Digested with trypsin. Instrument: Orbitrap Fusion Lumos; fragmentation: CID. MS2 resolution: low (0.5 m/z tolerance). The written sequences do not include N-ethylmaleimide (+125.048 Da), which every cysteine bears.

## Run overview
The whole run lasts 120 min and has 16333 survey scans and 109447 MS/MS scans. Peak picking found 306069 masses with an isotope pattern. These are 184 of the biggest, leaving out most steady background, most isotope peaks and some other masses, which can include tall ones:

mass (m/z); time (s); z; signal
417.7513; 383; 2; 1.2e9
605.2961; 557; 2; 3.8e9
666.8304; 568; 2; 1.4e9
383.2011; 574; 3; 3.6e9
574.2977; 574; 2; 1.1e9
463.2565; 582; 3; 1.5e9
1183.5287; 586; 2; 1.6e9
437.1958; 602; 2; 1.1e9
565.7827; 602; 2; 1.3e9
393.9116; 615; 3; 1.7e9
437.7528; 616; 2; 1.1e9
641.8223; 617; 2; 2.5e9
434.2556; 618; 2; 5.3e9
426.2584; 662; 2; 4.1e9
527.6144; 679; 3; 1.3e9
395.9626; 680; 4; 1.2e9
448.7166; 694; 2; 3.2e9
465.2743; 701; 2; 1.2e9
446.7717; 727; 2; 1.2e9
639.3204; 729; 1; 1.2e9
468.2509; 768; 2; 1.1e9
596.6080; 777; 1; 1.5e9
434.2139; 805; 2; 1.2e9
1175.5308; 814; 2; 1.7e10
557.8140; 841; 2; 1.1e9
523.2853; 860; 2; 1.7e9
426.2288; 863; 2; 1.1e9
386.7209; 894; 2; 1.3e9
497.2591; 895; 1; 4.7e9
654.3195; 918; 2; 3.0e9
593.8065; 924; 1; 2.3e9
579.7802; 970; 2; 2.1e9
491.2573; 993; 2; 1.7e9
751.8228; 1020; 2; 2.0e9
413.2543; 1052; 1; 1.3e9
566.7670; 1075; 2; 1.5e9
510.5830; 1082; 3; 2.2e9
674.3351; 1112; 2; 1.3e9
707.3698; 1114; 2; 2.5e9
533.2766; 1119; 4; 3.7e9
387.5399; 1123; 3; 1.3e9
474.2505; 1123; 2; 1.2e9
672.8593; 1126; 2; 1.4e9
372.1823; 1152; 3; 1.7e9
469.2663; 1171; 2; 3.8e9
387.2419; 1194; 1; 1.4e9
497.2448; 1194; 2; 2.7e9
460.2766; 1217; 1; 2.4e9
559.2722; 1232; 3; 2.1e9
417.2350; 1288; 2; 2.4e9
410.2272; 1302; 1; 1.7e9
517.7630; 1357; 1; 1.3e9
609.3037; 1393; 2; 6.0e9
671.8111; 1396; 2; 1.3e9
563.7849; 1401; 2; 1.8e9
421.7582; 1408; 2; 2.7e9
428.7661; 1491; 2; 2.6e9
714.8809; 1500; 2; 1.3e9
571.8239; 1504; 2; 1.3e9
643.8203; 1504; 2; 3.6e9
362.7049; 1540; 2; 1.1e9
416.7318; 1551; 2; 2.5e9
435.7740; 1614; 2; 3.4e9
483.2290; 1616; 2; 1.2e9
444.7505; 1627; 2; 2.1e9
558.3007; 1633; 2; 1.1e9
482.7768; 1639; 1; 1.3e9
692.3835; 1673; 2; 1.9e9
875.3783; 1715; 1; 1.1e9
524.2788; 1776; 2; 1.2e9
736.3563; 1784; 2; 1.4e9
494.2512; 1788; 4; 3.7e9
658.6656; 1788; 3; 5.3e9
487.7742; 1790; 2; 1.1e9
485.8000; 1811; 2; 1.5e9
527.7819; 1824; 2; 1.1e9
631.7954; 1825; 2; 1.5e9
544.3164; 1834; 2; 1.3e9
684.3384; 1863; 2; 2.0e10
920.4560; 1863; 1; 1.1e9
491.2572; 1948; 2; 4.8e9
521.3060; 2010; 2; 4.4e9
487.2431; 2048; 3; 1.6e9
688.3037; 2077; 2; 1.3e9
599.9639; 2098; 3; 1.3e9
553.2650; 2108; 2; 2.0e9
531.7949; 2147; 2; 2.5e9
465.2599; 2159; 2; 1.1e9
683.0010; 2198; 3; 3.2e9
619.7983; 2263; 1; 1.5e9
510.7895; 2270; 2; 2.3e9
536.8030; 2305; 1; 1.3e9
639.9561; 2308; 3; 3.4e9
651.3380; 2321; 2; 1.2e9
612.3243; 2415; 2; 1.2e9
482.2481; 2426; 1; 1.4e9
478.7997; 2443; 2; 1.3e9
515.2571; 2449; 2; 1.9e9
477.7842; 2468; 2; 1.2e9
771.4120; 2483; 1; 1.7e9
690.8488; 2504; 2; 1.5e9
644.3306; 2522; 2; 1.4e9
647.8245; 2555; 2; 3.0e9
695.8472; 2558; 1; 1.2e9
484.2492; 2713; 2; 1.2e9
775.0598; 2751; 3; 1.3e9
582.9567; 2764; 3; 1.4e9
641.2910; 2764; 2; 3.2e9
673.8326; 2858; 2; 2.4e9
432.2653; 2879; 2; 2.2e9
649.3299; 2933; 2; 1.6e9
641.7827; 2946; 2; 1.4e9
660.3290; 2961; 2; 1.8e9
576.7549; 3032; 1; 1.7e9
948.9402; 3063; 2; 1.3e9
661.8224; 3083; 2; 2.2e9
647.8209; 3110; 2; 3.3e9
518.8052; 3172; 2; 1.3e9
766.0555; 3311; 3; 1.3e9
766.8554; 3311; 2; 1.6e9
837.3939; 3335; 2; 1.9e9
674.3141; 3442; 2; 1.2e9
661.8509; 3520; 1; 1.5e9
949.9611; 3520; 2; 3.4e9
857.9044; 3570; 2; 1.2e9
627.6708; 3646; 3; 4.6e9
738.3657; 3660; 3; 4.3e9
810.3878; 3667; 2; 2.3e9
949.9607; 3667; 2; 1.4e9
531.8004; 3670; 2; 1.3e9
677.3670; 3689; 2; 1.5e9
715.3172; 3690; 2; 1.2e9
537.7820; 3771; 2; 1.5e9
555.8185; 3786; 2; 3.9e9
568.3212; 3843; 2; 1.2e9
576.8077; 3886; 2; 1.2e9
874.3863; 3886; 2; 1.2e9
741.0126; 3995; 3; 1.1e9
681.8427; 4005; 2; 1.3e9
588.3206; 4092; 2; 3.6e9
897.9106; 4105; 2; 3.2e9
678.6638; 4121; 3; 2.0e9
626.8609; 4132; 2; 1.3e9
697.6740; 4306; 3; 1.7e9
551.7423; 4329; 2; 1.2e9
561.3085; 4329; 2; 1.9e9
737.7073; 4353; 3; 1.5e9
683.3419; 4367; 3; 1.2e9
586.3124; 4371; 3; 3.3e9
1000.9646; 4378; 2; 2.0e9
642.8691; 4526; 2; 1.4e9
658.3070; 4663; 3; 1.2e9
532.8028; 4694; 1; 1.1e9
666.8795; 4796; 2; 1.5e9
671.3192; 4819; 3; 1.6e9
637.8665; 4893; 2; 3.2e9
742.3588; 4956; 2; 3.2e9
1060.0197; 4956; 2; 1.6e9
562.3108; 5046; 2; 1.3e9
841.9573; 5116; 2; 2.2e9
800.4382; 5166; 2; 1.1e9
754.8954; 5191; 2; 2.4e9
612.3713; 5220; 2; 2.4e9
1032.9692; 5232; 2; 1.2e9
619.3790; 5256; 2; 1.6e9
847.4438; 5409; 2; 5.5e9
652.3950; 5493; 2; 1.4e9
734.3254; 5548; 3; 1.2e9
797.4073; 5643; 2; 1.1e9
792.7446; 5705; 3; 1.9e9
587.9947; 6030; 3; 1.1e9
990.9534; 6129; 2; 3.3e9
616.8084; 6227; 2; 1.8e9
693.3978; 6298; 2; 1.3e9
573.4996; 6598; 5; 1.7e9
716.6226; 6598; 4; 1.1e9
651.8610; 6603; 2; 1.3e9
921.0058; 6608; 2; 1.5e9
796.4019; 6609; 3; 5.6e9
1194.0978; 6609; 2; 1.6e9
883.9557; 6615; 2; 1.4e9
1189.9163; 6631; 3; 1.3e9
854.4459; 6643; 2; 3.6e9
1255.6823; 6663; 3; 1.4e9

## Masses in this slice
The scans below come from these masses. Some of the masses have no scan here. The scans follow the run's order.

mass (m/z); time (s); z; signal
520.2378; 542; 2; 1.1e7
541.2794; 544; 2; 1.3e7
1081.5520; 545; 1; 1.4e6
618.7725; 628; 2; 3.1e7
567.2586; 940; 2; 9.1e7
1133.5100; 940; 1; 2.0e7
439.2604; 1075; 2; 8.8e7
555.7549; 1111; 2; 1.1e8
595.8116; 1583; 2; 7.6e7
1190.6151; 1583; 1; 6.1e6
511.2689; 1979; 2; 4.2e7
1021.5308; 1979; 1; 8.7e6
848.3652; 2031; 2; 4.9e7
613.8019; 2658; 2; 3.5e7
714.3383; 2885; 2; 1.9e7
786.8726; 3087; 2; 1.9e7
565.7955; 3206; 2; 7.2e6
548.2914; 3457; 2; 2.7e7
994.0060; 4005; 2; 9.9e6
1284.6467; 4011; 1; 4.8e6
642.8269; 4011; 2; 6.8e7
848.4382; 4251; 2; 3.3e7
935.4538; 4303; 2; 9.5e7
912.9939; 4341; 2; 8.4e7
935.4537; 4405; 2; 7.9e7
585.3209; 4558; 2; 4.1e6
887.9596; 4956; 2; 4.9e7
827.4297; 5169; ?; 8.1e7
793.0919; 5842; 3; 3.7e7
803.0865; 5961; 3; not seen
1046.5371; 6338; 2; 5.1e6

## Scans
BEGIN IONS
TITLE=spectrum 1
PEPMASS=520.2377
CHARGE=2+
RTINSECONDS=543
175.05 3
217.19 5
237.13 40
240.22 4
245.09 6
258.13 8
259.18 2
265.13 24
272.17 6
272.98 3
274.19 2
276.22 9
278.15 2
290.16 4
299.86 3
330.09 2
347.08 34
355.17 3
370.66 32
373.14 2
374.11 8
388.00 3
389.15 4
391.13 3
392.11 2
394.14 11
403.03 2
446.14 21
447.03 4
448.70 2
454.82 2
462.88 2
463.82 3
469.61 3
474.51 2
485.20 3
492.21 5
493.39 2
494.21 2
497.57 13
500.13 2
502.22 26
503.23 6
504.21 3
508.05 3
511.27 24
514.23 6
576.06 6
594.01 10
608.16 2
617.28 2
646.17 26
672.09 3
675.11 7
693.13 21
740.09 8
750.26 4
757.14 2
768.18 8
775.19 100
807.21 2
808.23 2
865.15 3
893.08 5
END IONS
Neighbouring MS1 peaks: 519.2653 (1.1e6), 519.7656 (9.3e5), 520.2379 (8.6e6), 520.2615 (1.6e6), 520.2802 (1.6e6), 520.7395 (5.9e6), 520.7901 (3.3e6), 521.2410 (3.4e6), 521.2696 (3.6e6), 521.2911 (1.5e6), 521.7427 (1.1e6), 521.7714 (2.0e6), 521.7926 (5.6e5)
Ions assigned:
175.05,y1
290.16,y2
347.08,y3
446.14,y4
646.17,y6
775.19,y7
265.13,b2
394.14,b3
594.01,b5
693.13,b6
750.26,b7
865.15,b8
330.09,y3-NH3
757.14,y7-H2O
576.06,b5-H2O
675.11,b6-H2O
237.13,a2
511.27,parent-H2O++
447.03,y4 M+1
Peptide: TYEEAVGDR [near certain, 99%]

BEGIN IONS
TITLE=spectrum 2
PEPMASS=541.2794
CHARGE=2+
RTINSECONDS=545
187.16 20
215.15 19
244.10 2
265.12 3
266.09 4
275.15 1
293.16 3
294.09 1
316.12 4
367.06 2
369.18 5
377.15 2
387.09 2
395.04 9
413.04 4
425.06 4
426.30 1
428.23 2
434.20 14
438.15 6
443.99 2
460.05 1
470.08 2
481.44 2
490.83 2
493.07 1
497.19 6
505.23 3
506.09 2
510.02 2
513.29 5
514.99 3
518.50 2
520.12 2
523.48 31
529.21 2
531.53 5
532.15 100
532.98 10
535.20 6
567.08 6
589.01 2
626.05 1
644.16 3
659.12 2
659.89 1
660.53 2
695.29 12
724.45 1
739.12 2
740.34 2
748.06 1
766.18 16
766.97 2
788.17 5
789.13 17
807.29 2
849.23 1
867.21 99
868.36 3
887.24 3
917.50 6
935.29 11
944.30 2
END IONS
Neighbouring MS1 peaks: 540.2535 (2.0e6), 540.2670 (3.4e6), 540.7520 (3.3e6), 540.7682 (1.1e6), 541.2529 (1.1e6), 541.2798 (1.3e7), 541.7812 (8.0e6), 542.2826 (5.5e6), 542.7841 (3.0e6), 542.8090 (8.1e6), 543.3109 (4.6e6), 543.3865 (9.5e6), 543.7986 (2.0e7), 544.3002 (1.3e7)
Ions assigned:
438.15,y3
567.08,y4
695.29,y5
766.18,y6
867.21,y7
434.20,y7++
215.15,b2
316.12,b3
387.09,b4
514.99,b5
644.16,b6
935.29,b8
369.18,b4-H2O
497.19,b5-H2O
789.13,b7-H2O
917.50,b8-H2O
187.16,a2
532.15,parent-H2O++
868.36,y7 M+1
Peptide: TLTAQEYQK [near certain, 99%]

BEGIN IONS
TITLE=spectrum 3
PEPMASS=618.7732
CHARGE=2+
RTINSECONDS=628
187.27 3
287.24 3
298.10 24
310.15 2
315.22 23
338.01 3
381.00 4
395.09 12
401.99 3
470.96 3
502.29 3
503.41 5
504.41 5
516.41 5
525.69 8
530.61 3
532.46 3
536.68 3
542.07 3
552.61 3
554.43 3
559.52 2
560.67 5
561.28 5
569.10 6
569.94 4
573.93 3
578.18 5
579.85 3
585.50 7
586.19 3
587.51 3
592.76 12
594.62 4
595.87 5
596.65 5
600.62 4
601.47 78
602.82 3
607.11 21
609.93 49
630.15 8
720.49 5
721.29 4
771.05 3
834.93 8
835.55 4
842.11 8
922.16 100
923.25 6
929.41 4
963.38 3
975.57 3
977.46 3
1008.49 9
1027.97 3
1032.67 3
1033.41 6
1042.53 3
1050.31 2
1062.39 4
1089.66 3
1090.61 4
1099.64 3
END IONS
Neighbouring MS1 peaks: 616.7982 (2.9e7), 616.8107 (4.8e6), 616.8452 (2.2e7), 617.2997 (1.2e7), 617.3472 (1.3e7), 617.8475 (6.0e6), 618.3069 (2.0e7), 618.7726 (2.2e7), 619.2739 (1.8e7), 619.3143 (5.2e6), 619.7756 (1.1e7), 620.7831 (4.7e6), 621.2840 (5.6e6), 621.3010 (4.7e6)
Ions assigned:
338.01,y2
395.09,y3
607.11,y5
834.93,y7
922.16,y8
1050.31,y9
315.22,b2
401.99,b3
630.15,b5
842.11,b7
1062.39,b9
298.10,b2-NH3
609.93,parent-H2O++
923.25,y8 M+1
Peptide: WQSNNPDGYR [near certain, 99%]

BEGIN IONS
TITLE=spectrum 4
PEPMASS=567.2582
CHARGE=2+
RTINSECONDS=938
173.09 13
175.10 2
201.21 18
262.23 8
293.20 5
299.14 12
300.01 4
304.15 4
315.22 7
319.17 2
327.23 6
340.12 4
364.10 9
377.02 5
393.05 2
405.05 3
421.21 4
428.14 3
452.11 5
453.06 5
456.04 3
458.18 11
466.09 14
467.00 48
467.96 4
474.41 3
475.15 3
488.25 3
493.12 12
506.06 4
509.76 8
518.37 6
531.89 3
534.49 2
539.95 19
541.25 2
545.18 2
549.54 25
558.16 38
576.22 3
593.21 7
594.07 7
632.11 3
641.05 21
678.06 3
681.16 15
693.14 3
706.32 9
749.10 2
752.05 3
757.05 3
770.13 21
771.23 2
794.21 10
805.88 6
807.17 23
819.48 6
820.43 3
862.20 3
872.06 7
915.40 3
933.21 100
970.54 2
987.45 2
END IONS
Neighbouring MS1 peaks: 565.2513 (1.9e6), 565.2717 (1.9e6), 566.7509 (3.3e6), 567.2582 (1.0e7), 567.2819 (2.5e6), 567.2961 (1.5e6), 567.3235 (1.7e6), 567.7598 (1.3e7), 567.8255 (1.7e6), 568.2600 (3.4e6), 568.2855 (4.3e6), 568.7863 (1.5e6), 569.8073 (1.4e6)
Ions assigned:
175.10,y1
377.02,y3
539.95,y4
641.05,y5
770.13,y6
933.21,y7
467.00,y7++
201.21,b2
364.10,b3
493.12,b4
757.05,b6
872.06,b7
752.05,y6-H2O
458.18,y7-H2O++
475.15,b4-H2O
576.22,b5-H2O
173.09,a2
558.16,parent-H2O++
771.23,y6 M+1
Peptide: SIYETYDSR [near certain, 99%]

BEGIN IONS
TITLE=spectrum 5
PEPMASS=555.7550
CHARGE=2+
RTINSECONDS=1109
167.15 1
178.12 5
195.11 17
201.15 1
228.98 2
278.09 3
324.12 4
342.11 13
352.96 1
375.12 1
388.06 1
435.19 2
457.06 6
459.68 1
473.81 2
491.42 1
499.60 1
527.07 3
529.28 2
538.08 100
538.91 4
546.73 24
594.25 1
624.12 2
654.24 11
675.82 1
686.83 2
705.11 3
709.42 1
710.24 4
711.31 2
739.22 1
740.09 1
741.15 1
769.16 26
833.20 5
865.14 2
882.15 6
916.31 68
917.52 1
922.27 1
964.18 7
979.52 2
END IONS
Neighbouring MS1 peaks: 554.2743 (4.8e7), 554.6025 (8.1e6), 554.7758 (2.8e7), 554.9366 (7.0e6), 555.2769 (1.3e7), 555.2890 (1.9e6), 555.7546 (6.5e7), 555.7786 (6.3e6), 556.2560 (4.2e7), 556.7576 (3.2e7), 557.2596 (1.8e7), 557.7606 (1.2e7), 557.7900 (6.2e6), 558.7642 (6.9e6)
Ions assigned:
278.09,y2
654.24,y5
769.16,y6
916.31,y7
527.07,y8++
195.11,b2
342.11,b3
457.06,b4
705.11,b6
833.20,b7
964.18,b8
324.12,b3-H2O
546.73,parent-H2O++
Peptide: GHFDTFQMK [near certain, 99%]

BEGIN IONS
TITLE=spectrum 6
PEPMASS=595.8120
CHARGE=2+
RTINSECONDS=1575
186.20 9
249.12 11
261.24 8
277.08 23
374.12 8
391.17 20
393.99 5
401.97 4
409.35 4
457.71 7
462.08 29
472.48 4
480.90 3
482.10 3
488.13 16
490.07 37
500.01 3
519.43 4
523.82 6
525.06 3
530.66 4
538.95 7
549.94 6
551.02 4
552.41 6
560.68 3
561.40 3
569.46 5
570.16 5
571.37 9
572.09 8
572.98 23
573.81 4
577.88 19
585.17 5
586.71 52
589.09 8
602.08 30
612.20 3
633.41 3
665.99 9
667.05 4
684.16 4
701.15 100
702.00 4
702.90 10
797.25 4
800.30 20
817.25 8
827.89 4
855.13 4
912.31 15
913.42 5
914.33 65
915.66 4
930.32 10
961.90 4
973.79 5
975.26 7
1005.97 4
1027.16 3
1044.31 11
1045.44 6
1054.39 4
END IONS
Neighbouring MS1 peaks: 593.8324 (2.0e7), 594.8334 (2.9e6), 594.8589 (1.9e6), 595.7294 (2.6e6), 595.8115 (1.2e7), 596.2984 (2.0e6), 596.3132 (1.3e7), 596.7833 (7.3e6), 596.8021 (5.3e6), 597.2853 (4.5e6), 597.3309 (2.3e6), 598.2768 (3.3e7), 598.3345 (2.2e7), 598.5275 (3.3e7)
Ions assigned:
261.24,y2
374.12,y3
488.13,y4
602.08,y5
701.15,y6
800.30,y7
914.33,y8
457.71,y8++
277.08,b2
391.17,b3
490.07,b4
589.09,b5
817.25,b7
930.32,b8
1044.31,b9
585.17,y5-NH3
684.16,y6-NH3
572.09,b5-NH3
912.31,b8-H2O
249.12,a2
462.08,a4
586.71,parent-H2O++
702.00,y6 M+1
1045.44,b9 M+1
Peptide: FENVVNNINK [near certain, 99%]

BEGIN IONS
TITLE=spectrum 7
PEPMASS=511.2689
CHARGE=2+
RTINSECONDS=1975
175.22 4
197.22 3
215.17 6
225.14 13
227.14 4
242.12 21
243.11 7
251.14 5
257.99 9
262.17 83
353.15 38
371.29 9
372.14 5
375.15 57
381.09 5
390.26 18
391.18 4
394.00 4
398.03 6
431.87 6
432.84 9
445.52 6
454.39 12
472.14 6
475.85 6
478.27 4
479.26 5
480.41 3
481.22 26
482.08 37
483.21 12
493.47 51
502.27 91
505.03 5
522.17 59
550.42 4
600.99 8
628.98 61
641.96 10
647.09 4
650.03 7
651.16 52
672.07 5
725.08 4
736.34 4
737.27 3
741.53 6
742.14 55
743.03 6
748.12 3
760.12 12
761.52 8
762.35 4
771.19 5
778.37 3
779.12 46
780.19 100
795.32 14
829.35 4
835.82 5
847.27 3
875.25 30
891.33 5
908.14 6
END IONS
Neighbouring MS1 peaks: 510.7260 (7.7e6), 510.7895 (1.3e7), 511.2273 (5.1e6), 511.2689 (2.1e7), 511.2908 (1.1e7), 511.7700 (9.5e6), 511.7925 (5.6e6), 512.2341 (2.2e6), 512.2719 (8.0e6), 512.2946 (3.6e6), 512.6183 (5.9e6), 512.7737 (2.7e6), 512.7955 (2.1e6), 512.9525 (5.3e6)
Ions assigned:
262.17,y2
375.15,y3
522.17,y4
651.16,y5
779.12,y6
390.26,y6++
371.29,b3
647.09,b5
760.12,b6
847.27,b7
225.14,b2-H2O
353.15,b3-H2O
482.08,b4-H2O
829.35,b7-H2O
215.17,a2
472.14,a4
502.27,parent-H2O++
483.21,b4-H2O M+1
Peptide: ELQEFISR [near certain, 99%]

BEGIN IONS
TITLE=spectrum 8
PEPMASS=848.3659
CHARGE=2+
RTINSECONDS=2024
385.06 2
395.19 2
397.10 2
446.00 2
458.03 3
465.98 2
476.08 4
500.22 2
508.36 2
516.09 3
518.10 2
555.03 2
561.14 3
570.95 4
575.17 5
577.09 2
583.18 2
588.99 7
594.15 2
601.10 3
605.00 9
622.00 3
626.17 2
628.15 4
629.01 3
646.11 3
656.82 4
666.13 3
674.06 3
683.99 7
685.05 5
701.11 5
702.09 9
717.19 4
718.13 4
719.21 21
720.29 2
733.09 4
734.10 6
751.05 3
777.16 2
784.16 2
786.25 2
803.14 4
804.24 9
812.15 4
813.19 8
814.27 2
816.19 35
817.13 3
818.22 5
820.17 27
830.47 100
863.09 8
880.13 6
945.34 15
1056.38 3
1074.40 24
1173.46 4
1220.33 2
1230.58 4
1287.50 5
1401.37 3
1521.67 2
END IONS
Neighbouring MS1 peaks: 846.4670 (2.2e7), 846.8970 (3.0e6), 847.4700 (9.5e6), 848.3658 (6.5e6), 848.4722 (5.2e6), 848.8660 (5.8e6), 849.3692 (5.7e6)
Ions assigned:
476.08,y4
605.00,y5
719.21,y6
816.19,y7
945.34,y8
1074.40,y9
1173.46,y10
1230.58,y11
1287.50,y12
1220.33,b11
1521.67,b14
702.09,y6-NH3
1056.38,y9-H2O
594.15,a6
720.29,y6 M+1
817.13,y7 M+1
Peptide: FFNGGVEEPNEGEDR [near certain, 99%]

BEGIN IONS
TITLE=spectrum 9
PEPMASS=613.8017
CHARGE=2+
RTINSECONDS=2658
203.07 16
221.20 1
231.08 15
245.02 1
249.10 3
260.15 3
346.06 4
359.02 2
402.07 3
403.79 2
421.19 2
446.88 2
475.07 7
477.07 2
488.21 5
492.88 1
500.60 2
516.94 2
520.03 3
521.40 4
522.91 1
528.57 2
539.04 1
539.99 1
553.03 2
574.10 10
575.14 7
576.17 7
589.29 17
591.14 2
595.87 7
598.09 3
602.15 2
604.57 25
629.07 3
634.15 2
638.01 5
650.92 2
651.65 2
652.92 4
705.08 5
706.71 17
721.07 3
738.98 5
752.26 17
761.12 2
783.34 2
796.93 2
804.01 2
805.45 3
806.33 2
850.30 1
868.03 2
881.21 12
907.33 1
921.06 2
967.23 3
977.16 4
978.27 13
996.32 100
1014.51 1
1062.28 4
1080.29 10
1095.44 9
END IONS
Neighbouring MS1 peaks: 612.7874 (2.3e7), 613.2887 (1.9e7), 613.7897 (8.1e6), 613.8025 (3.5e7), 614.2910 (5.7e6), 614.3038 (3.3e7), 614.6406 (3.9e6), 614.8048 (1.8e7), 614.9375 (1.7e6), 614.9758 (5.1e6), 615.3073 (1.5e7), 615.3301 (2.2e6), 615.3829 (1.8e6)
Ions assigned:
260.15,y2
359.02,y3
488.21,y4
589.29,y5
752.26,y6
881.21,y7
996.32,y8
1095.44,y9
231.08,b2
346.06,b3
475.07,b4
638.01,b5
738.98,b6
967.23,b8
1080.29,b9
978.27,y8-H2O
721.07,b6-H2O
1062.28,b9-H2O
203.07,a2
604.57,parent-H2O++
Peptide: MVDEYTEVIK [near certain, 99%]

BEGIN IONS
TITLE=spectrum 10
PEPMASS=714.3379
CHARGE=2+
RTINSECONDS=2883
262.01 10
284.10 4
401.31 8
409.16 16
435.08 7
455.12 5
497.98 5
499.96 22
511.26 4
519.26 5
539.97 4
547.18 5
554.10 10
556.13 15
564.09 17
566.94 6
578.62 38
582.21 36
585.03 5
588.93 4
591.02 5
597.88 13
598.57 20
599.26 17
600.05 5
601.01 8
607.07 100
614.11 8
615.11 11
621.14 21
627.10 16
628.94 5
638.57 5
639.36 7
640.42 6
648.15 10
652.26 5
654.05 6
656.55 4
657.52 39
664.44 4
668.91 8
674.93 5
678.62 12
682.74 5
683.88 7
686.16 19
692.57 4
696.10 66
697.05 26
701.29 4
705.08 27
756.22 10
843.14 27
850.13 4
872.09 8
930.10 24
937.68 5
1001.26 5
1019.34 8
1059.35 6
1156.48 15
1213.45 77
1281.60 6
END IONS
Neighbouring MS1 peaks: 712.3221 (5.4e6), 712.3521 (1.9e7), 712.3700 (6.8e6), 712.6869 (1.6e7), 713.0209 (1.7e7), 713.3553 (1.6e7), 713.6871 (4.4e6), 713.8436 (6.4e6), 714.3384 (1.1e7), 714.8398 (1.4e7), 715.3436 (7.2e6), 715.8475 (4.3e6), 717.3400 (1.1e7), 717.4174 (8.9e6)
Ions assigned:
262.01,y2
409.16,y3
556.13,y4
627.10,y5
756.22,y6
843.14,y7
930.10,y8
1059.35,y9
1156.48,y10
578.62,y10++
1213.45,y11
607.07,y11++
657.52,y12++
497.98,b5
585.03,b6
872.09,b9
1019.34,b10
1281.60,b12
654.05,b7-H2O
1001.26,b10-H2O
705.08,parent-H2O++
Peptide: ITGPESSEAFFDK [near certain, 99%]

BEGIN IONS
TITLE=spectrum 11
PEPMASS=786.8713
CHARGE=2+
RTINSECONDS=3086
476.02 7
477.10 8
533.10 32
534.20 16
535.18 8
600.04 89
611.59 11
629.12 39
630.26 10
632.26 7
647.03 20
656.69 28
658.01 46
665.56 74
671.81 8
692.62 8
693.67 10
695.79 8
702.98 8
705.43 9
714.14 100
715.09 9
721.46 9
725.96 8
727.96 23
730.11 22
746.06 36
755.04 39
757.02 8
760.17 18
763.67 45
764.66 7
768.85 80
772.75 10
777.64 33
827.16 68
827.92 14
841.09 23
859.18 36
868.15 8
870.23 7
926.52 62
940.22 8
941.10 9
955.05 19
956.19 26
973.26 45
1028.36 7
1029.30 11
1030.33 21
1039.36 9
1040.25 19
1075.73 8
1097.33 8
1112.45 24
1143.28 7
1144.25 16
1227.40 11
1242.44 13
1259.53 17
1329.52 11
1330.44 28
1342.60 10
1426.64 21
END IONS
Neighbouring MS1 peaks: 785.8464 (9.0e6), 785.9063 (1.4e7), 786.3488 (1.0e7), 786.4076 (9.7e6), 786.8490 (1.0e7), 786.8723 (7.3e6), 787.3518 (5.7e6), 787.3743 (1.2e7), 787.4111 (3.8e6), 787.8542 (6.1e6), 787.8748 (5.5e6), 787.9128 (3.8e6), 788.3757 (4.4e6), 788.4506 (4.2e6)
Ions assigned:
600.04,y6
714.14,y7
827.16,y8
926.52,y9
1112.45,y11
1227.40,y12
1342.60,y13
671.81,y13++
647.03,b6
746.06,b7
859.18,b8
973.26,b9
1242.44,b12
1426.64,b14
629.12,b6-H2O
841.09,b8-H2O
956.19,b9-NH3
777.64,parent-H2O++
630.26,b6-H2O M+1
715.09,y7 M+1
Peptide: TEDDGEVLNPGDLAK [near certain, 99%]

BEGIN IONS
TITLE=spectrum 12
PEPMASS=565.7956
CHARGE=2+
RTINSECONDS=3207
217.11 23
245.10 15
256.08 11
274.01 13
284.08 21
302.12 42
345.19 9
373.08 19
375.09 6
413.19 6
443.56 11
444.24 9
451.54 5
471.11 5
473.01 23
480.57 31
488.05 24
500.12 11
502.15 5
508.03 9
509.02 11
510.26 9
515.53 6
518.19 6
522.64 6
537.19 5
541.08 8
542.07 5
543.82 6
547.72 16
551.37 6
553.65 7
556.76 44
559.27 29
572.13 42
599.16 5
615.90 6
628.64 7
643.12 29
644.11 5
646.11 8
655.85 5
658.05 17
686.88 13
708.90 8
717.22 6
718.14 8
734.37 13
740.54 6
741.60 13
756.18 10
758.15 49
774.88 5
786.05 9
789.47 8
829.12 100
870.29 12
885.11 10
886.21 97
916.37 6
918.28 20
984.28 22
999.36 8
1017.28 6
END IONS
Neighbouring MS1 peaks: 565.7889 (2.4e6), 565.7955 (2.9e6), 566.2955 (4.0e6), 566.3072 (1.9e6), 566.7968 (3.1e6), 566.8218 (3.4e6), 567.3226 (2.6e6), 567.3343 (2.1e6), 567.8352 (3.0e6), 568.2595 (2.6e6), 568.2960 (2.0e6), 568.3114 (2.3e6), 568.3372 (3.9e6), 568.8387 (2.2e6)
Ions assigned:
345.19,y3
444.24,y4
572.13,y6
643.12,y7
758.15,y8
829.12,y9
508.03,y10++
302.12,b2
373.08,b3
488.05,b4
615.90,b6
686.88,b7
786.05,b8
885.11,b9
984.28,b10
284.08,b2-H2O
541.08,b5-H2O
274.01,a2
556.76,parent-H2O++
644.11,y7 M+1
Peptide: DWADAGAVVVK [near certain, 99%]

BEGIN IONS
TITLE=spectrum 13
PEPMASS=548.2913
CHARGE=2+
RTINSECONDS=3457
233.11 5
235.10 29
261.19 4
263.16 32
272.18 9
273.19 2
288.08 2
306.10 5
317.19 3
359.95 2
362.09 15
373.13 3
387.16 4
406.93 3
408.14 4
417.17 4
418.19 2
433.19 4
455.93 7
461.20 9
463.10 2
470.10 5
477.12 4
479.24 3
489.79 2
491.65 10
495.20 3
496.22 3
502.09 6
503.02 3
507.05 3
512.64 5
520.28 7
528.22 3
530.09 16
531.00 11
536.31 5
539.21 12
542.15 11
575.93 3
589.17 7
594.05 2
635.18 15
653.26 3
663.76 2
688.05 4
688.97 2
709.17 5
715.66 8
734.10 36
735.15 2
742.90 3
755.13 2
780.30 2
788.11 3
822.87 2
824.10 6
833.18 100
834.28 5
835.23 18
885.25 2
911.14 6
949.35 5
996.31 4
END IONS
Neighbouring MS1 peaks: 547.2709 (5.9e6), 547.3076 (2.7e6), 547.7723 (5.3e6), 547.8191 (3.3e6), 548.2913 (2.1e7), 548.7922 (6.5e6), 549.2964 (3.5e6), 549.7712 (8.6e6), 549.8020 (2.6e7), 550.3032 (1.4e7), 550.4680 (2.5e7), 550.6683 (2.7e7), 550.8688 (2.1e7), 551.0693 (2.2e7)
Ions assigned:
520.28,y4
635.18,y5
734.10,y6
833.18,y7
996.31,y8
263.16,b2
362.09,b3
461.20,b4
949.35,b8
502.09,y4-H2O
235.10,a2
539.21,parent-H2O++
503.02,y4-H2O M+1
735.15,y6 M+1
834.28,y7 M+1
Peptide: VYVVDIMEK [near certain, 99%]

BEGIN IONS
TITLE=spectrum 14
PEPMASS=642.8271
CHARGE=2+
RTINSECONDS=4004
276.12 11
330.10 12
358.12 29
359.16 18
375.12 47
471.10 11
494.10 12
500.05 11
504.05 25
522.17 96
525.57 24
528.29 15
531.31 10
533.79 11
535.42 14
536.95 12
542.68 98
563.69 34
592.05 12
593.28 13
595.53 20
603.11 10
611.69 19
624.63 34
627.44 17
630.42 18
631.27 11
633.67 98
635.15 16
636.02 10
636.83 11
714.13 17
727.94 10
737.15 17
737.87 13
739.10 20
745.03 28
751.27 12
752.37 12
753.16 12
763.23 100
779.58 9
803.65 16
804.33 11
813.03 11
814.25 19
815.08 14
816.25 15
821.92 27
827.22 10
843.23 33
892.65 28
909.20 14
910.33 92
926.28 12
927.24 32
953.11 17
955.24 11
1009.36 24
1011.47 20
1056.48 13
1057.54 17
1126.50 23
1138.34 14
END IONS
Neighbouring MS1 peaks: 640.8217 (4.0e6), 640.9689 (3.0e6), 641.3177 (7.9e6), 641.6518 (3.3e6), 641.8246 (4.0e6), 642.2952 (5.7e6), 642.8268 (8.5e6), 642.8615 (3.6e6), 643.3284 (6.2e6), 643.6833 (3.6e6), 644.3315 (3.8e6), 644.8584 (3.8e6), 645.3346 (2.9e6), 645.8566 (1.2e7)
Ions assigned:
276.12,y2
375.12,y3
522.17,y4
635.15,y5
1011.47,y8
1126.50,y9
563.69,y9++
1009.36,b9
358.12,y3-NH3
763.23,b7 or y6
910.33,y7 or b8
633.67,parent-H2O++
Peptide: GTDTFQIFVEK [near certain, 99%]

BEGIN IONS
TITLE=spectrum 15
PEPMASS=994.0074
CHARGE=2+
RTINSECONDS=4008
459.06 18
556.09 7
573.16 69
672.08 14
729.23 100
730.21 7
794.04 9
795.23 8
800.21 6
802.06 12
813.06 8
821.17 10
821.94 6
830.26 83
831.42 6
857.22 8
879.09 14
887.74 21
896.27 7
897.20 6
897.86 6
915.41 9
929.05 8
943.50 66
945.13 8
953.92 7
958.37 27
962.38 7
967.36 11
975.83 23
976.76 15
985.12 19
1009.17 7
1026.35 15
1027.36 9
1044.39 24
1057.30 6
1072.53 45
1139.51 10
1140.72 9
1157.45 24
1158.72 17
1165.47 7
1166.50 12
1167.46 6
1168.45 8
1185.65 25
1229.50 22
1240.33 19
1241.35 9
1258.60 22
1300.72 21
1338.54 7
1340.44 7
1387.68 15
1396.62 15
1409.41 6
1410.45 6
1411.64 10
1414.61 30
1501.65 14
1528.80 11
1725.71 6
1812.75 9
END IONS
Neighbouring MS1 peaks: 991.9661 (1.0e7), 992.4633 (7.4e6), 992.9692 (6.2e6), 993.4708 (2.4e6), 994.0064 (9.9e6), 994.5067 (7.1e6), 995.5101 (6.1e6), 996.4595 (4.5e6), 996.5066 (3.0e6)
Ions assigned:
459.06,y4
573.16,y5
672.08,y6
729.23,y7
830.26,y8
943.50,y9
1072.53,y10
1185.65,y11
1300.72,y12
1387.68,y13
1501.65,y14
887.74,y17++
915.41,b9
1044.39,b10
1157.45,b11
1258.60,b12
1414.61,b14
1528.80,b15
1812.75,b18
556.09,y5-NH3
1168.45,y11-NH3
1026.35,b10-H2O
1139.51,b11-H2O
1396.62,b14-H2O
802.06,y15++ or b8
985.12,parent-H2O++
730.21,y7 M+1
831.42,y8 M+1
Peptide: VIDGTNSDLELTGVNGNIR [near certain, 99%]

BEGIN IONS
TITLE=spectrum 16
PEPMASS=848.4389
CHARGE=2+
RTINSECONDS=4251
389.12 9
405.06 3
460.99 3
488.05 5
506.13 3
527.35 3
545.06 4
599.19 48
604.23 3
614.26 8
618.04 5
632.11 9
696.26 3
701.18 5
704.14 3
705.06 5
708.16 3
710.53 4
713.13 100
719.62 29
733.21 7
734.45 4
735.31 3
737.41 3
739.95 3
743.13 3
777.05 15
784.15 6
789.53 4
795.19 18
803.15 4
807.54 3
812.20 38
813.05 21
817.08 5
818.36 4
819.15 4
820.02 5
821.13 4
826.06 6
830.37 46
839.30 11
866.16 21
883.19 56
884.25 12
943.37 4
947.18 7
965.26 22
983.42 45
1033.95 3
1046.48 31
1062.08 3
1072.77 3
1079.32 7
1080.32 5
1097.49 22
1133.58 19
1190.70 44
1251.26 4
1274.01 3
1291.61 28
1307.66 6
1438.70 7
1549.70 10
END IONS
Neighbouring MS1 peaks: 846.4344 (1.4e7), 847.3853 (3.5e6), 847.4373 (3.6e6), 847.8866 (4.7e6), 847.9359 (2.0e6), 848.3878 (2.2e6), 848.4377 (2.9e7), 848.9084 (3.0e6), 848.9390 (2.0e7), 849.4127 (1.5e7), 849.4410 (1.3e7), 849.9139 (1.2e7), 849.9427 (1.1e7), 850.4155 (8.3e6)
Ions assigned:
389.12,y4
599.19,y6
713.13,y7
812.20,y8
883.19,y9
1046.48,y10
1133.58,y11
1190.70,y12
1291.61,y13
1438.70,y14
719.62,y14++
405.06,b4
506.13,b5
983.42,b10
1097.49,b11
1307.66,b13
1549.70,b16
696.26,y7-NH3
488.05,b5-H2O
545.06,b6-H2O
632.11,b7-H2O
795.19,b8-H2O
965.26,b10-H2O
1079.32,b11-H2O
866.16,b9-H2O or y9-NH3
839.30,parent-H2O++
813.05,y8 M+1
Peptide: TGVFTGSYAVNPLNGAK [near certain, 99%]

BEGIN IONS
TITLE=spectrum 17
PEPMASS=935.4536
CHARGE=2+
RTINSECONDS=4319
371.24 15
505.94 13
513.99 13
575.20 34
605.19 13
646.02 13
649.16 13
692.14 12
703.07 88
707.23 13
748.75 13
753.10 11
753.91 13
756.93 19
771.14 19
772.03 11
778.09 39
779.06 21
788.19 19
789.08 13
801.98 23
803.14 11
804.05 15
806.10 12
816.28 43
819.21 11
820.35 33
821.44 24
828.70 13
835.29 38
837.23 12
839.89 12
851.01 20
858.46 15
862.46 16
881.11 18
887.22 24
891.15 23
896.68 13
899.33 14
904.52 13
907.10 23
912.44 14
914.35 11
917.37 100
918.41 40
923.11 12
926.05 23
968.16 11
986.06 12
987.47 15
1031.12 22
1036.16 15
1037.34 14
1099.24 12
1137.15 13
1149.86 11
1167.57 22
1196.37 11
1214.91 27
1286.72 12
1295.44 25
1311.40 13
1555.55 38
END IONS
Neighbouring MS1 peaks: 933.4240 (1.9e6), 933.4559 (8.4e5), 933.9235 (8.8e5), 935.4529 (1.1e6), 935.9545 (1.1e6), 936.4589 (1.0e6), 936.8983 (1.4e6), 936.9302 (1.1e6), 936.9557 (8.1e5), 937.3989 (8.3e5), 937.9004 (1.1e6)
Ions assigned:
575.20,y6
646.02,y7
703.07,y8
816.28,y9
887.22,y10
1555.55,y15
778.09,y15++
835.29,y16++
1167.57,b10
1295.44,b12
1036.16,b9-H2O
1196.37,y12-H2O or a11
Peptide: SLNPDECVALGASVQGGK [near certain, 99%]

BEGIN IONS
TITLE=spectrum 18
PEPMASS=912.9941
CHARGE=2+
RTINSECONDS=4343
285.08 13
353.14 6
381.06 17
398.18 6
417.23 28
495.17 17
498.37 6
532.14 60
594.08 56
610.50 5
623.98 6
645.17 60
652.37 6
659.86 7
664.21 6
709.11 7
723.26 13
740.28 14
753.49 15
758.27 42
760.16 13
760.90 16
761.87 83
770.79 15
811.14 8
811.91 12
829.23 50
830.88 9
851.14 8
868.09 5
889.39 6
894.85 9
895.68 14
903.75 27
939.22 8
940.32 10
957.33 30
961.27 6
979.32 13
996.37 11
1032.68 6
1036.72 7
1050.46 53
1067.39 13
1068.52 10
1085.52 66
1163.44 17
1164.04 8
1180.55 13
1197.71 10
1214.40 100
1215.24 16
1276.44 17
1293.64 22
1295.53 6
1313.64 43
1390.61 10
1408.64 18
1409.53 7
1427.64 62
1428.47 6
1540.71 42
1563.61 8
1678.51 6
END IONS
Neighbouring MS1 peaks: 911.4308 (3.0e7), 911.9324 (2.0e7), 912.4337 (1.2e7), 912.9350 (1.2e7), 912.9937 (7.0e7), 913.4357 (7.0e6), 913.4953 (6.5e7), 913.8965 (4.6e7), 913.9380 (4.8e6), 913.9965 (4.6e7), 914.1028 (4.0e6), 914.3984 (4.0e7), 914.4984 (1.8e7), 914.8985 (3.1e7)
Ions assigned:
417.23,y4
532.14,y5
645.17,y6
758.27,y7
829.23,y8
957.33,y9
1085.52,y10
1214.40,y11
1313.64,y12
1427.64,y13
1540.71,y14
770.79,y14++
285.08,b3
398.18,b4
740.28,b7
868.09,b8
996.37,b9
1067.39,b10
1180.55,b11
1293.64,b12
1408.64,b13
939.22,y9-H2O
940.32,y9-NH3
1295.53,y12-H2O
761.87,y14-H2O++
381.06,b4-NH3
495.17,b5-NH3
594.08,b6-NH3
723.26,b7-NH3
979.32,b9-NH3
1050.46,b10-NH3
1163.44,b11-NH3
1276.44,b12-NH3
1390.61,b13-H2O
903.75,parent-H2O++
1068.52,b10 M+1
1215.24,y11 M+1
1428.47,y13 M+1
Peptide: QGVINVEQQALLDGNVK [near certain, 99%]

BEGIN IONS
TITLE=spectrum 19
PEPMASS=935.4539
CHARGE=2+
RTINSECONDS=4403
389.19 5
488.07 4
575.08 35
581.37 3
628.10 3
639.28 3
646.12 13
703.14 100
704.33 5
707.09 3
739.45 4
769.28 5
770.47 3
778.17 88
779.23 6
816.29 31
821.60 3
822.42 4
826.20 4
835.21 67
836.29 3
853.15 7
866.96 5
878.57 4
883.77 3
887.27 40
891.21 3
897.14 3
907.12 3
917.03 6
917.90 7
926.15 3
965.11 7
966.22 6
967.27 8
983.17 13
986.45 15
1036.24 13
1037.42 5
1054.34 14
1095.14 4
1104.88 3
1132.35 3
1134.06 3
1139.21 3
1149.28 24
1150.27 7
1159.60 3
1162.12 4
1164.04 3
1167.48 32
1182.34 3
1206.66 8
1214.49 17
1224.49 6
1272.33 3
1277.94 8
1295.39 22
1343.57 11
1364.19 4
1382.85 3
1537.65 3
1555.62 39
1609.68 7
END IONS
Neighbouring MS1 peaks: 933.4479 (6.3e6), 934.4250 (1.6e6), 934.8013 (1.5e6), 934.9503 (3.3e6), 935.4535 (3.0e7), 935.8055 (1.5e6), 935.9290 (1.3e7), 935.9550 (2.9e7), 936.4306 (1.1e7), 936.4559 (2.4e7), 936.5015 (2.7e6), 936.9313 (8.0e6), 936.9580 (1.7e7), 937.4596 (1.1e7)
The same precursor as scan 17. Recurring here: that scan's y6, y7, y8, y9, y10, y15, y15++ and y16++.
Ions assigned:
389.19,y4
488.07,y5
575.08,y6
646.12,y7
703.14,y8
816.29,y9
887.27,y10
986.45,y11
1214.49,y12
1343.57,y13
1555.62,y15
778.17,y15++
835.21,y16++
983.17,b8
1054.34,b9
1167.48,b10
1224.49,b11
1295.39,b12
1609.68,b15
1537.65,y15-H2O
639.28,b6-NH3
1036.24,b9-H2O
1149.28,b10-H2O
704.33,y8 M+1
Peptide: SLNPDECVALGASVQGGK [near certain, 99%]

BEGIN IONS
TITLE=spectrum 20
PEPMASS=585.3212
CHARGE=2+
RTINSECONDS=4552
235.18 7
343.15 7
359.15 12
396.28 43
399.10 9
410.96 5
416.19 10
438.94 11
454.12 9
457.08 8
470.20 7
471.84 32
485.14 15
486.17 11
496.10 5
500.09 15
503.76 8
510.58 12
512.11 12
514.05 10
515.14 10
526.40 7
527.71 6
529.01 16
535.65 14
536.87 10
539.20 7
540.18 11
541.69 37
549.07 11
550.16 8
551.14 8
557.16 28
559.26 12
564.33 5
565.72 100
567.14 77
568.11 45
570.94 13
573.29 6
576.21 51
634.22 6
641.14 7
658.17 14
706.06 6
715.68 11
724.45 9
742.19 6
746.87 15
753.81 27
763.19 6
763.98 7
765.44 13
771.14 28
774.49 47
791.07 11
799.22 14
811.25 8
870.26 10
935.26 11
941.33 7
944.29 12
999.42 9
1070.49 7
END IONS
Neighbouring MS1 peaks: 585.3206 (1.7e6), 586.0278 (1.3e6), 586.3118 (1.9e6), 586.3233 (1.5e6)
Ions assigned:
359.15,y3
471.84,y4
529.01,y5
658.17,y6
771.14,y7
999.42,y8
500.09,y8++
1070.49,y9
535.65,y9++
399.10,b3
512.11,b4
811.25,b7
454.12,y4-H2O
576.21,parent-H2O++
Peptide: VACLEGIALR [near certain, 99%]

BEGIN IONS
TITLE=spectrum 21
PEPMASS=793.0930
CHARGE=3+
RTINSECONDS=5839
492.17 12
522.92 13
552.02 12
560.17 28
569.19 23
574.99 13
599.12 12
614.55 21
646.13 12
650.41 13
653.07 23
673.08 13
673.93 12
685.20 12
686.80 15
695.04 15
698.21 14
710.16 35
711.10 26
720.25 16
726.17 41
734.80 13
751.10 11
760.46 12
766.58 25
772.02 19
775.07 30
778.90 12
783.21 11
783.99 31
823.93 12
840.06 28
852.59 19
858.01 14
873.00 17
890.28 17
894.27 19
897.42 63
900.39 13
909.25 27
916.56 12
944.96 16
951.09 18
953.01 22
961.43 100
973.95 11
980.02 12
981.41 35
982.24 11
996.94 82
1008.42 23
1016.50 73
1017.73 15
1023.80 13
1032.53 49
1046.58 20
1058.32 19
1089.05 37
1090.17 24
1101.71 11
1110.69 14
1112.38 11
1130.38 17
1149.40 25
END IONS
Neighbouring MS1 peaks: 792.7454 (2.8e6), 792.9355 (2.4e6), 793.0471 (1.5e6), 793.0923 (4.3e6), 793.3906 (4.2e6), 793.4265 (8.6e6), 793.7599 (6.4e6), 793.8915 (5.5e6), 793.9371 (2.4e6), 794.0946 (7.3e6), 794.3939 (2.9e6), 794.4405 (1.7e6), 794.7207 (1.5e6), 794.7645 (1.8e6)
Ions assigned:
560.17,y5
710.16,y12++
897.42,y15++
961.43,y16++
996.94,y17++
1032.53,y18++
1089.05,y19++
944.96,b17++
Peptide: LSLAAQNFLNRPTDYIAQVSR [near certain, 99%]

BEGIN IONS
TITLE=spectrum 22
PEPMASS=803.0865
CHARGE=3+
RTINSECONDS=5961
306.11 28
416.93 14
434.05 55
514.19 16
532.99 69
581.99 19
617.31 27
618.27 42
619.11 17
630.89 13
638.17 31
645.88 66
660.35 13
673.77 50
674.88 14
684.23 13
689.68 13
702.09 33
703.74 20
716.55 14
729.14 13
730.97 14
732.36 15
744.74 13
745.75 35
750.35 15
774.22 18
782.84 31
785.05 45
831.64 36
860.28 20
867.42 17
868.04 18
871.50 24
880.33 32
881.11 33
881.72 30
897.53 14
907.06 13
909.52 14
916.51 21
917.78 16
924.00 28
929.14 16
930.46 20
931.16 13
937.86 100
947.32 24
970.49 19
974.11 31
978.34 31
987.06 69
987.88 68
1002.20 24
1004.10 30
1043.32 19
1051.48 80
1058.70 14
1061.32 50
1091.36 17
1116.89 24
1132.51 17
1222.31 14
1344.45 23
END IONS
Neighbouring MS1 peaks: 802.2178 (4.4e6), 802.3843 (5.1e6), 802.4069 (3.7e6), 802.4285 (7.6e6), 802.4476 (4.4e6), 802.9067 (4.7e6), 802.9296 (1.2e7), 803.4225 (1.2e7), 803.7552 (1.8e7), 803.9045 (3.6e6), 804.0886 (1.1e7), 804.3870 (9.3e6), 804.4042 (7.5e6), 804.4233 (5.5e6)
Ions assigned:
306.11,y2
434.05,y3
532.99,y4
645.88,y5
860.28,y7
947.32,y8
1004.10,y9
1061.32,y10
1132.51,y11
1091.36,y20++
638.17,b11++
673.77,b12++
702.09,b13++
730.97,b14++
774.22,b15++
831.64,b16++
881.11,b17++
937.86,b18++
1051.48,b20++
1116.89,b21++
978.34,b19-H2O++
Peptide: LLMEHPEAQIIAGGSDVLVQMR [near certain, 99%]

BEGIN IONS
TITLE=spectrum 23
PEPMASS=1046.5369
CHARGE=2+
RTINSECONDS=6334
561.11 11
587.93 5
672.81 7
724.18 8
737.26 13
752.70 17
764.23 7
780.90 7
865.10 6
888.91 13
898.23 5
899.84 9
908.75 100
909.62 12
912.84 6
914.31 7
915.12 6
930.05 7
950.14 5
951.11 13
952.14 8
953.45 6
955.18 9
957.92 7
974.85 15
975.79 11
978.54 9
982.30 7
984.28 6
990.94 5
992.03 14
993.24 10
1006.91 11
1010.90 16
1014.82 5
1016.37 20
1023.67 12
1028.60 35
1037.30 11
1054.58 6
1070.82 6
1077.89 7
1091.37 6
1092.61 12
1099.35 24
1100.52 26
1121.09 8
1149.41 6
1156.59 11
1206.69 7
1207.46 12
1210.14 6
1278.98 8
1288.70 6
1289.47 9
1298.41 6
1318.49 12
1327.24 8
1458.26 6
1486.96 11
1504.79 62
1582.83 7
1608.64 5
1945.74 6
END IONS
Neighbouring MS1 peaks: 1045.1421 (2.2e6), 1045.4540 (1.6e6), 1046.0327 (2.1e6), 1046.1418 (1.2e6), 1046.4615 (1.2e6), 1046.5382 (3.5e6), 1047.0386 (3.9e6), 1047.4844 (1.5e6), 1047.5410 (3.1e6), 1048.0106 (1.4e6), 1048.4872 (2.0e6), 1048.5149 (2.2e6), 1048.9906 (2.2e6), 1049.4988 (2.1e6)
Ions assigned:
737.26,y6
978.54,y8
1504.79,y13
908.75,y16++
1582.83,b14
1288.70,y11-H2O
1037.30,parent-H2O++
Peptide: QFPSQPTNTLLQNLTFDK [very likely, 95%]

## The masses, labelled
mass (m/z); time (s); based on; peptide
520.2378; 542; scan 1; TYEEAVGDR
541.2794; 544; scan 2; TLTAQEYQK
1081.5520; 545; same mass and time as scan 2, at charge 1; TLTAQEYQK
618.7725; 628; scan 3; WQSNNPDGYR
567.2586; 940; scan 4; SIYETYDSR
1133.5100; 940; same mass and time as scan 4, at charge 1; SIYETYDSR
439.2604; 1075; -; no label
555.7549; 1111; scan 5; GHFDTFQMK
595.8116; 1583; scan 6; FENVVNNINK
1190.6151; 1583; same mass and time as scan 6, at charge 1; FENVVNNINK
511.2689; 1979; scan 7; ELQEFISR
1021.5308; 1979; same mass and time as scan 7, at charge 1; ELQEFISR
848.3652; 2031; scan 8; FFNGGVEEPNEGEDR
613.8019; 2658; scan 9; MVDEYTEVIK
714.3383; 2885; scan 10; ITGPESSEAFFDK
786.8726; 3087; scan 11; TEDDGEVLNPGDLAK
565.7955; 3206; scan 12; DWADAGAVVVK
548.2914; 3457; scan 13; VYVVDIMEK
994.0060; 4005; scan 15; VIDGTNSDLELTGVNGNIR
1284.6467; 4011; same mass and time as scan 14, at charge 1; GTDTFQIFVEK
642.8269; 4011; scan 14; GTDTFQIFVEK
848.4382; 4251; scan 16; TGVFTGSYAVNPLNGAK
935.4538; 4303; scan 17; SLNPDECVALGASVQGGK
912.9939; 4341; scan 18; QGVINVEQQALLDGNVK
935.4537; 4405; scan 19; SLNPDECVALGASVQGGK
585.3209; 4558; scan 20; VACLEGIALR
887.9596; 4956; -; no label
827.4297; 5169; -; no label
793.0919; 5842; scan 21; LSLAAQNFLNRPTDYIAQVSR
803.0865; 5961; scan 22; LLMEHPEAQIIAGGSDVLVQMR
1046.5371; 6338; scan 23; QFPSQPTNTLLQNLTFDK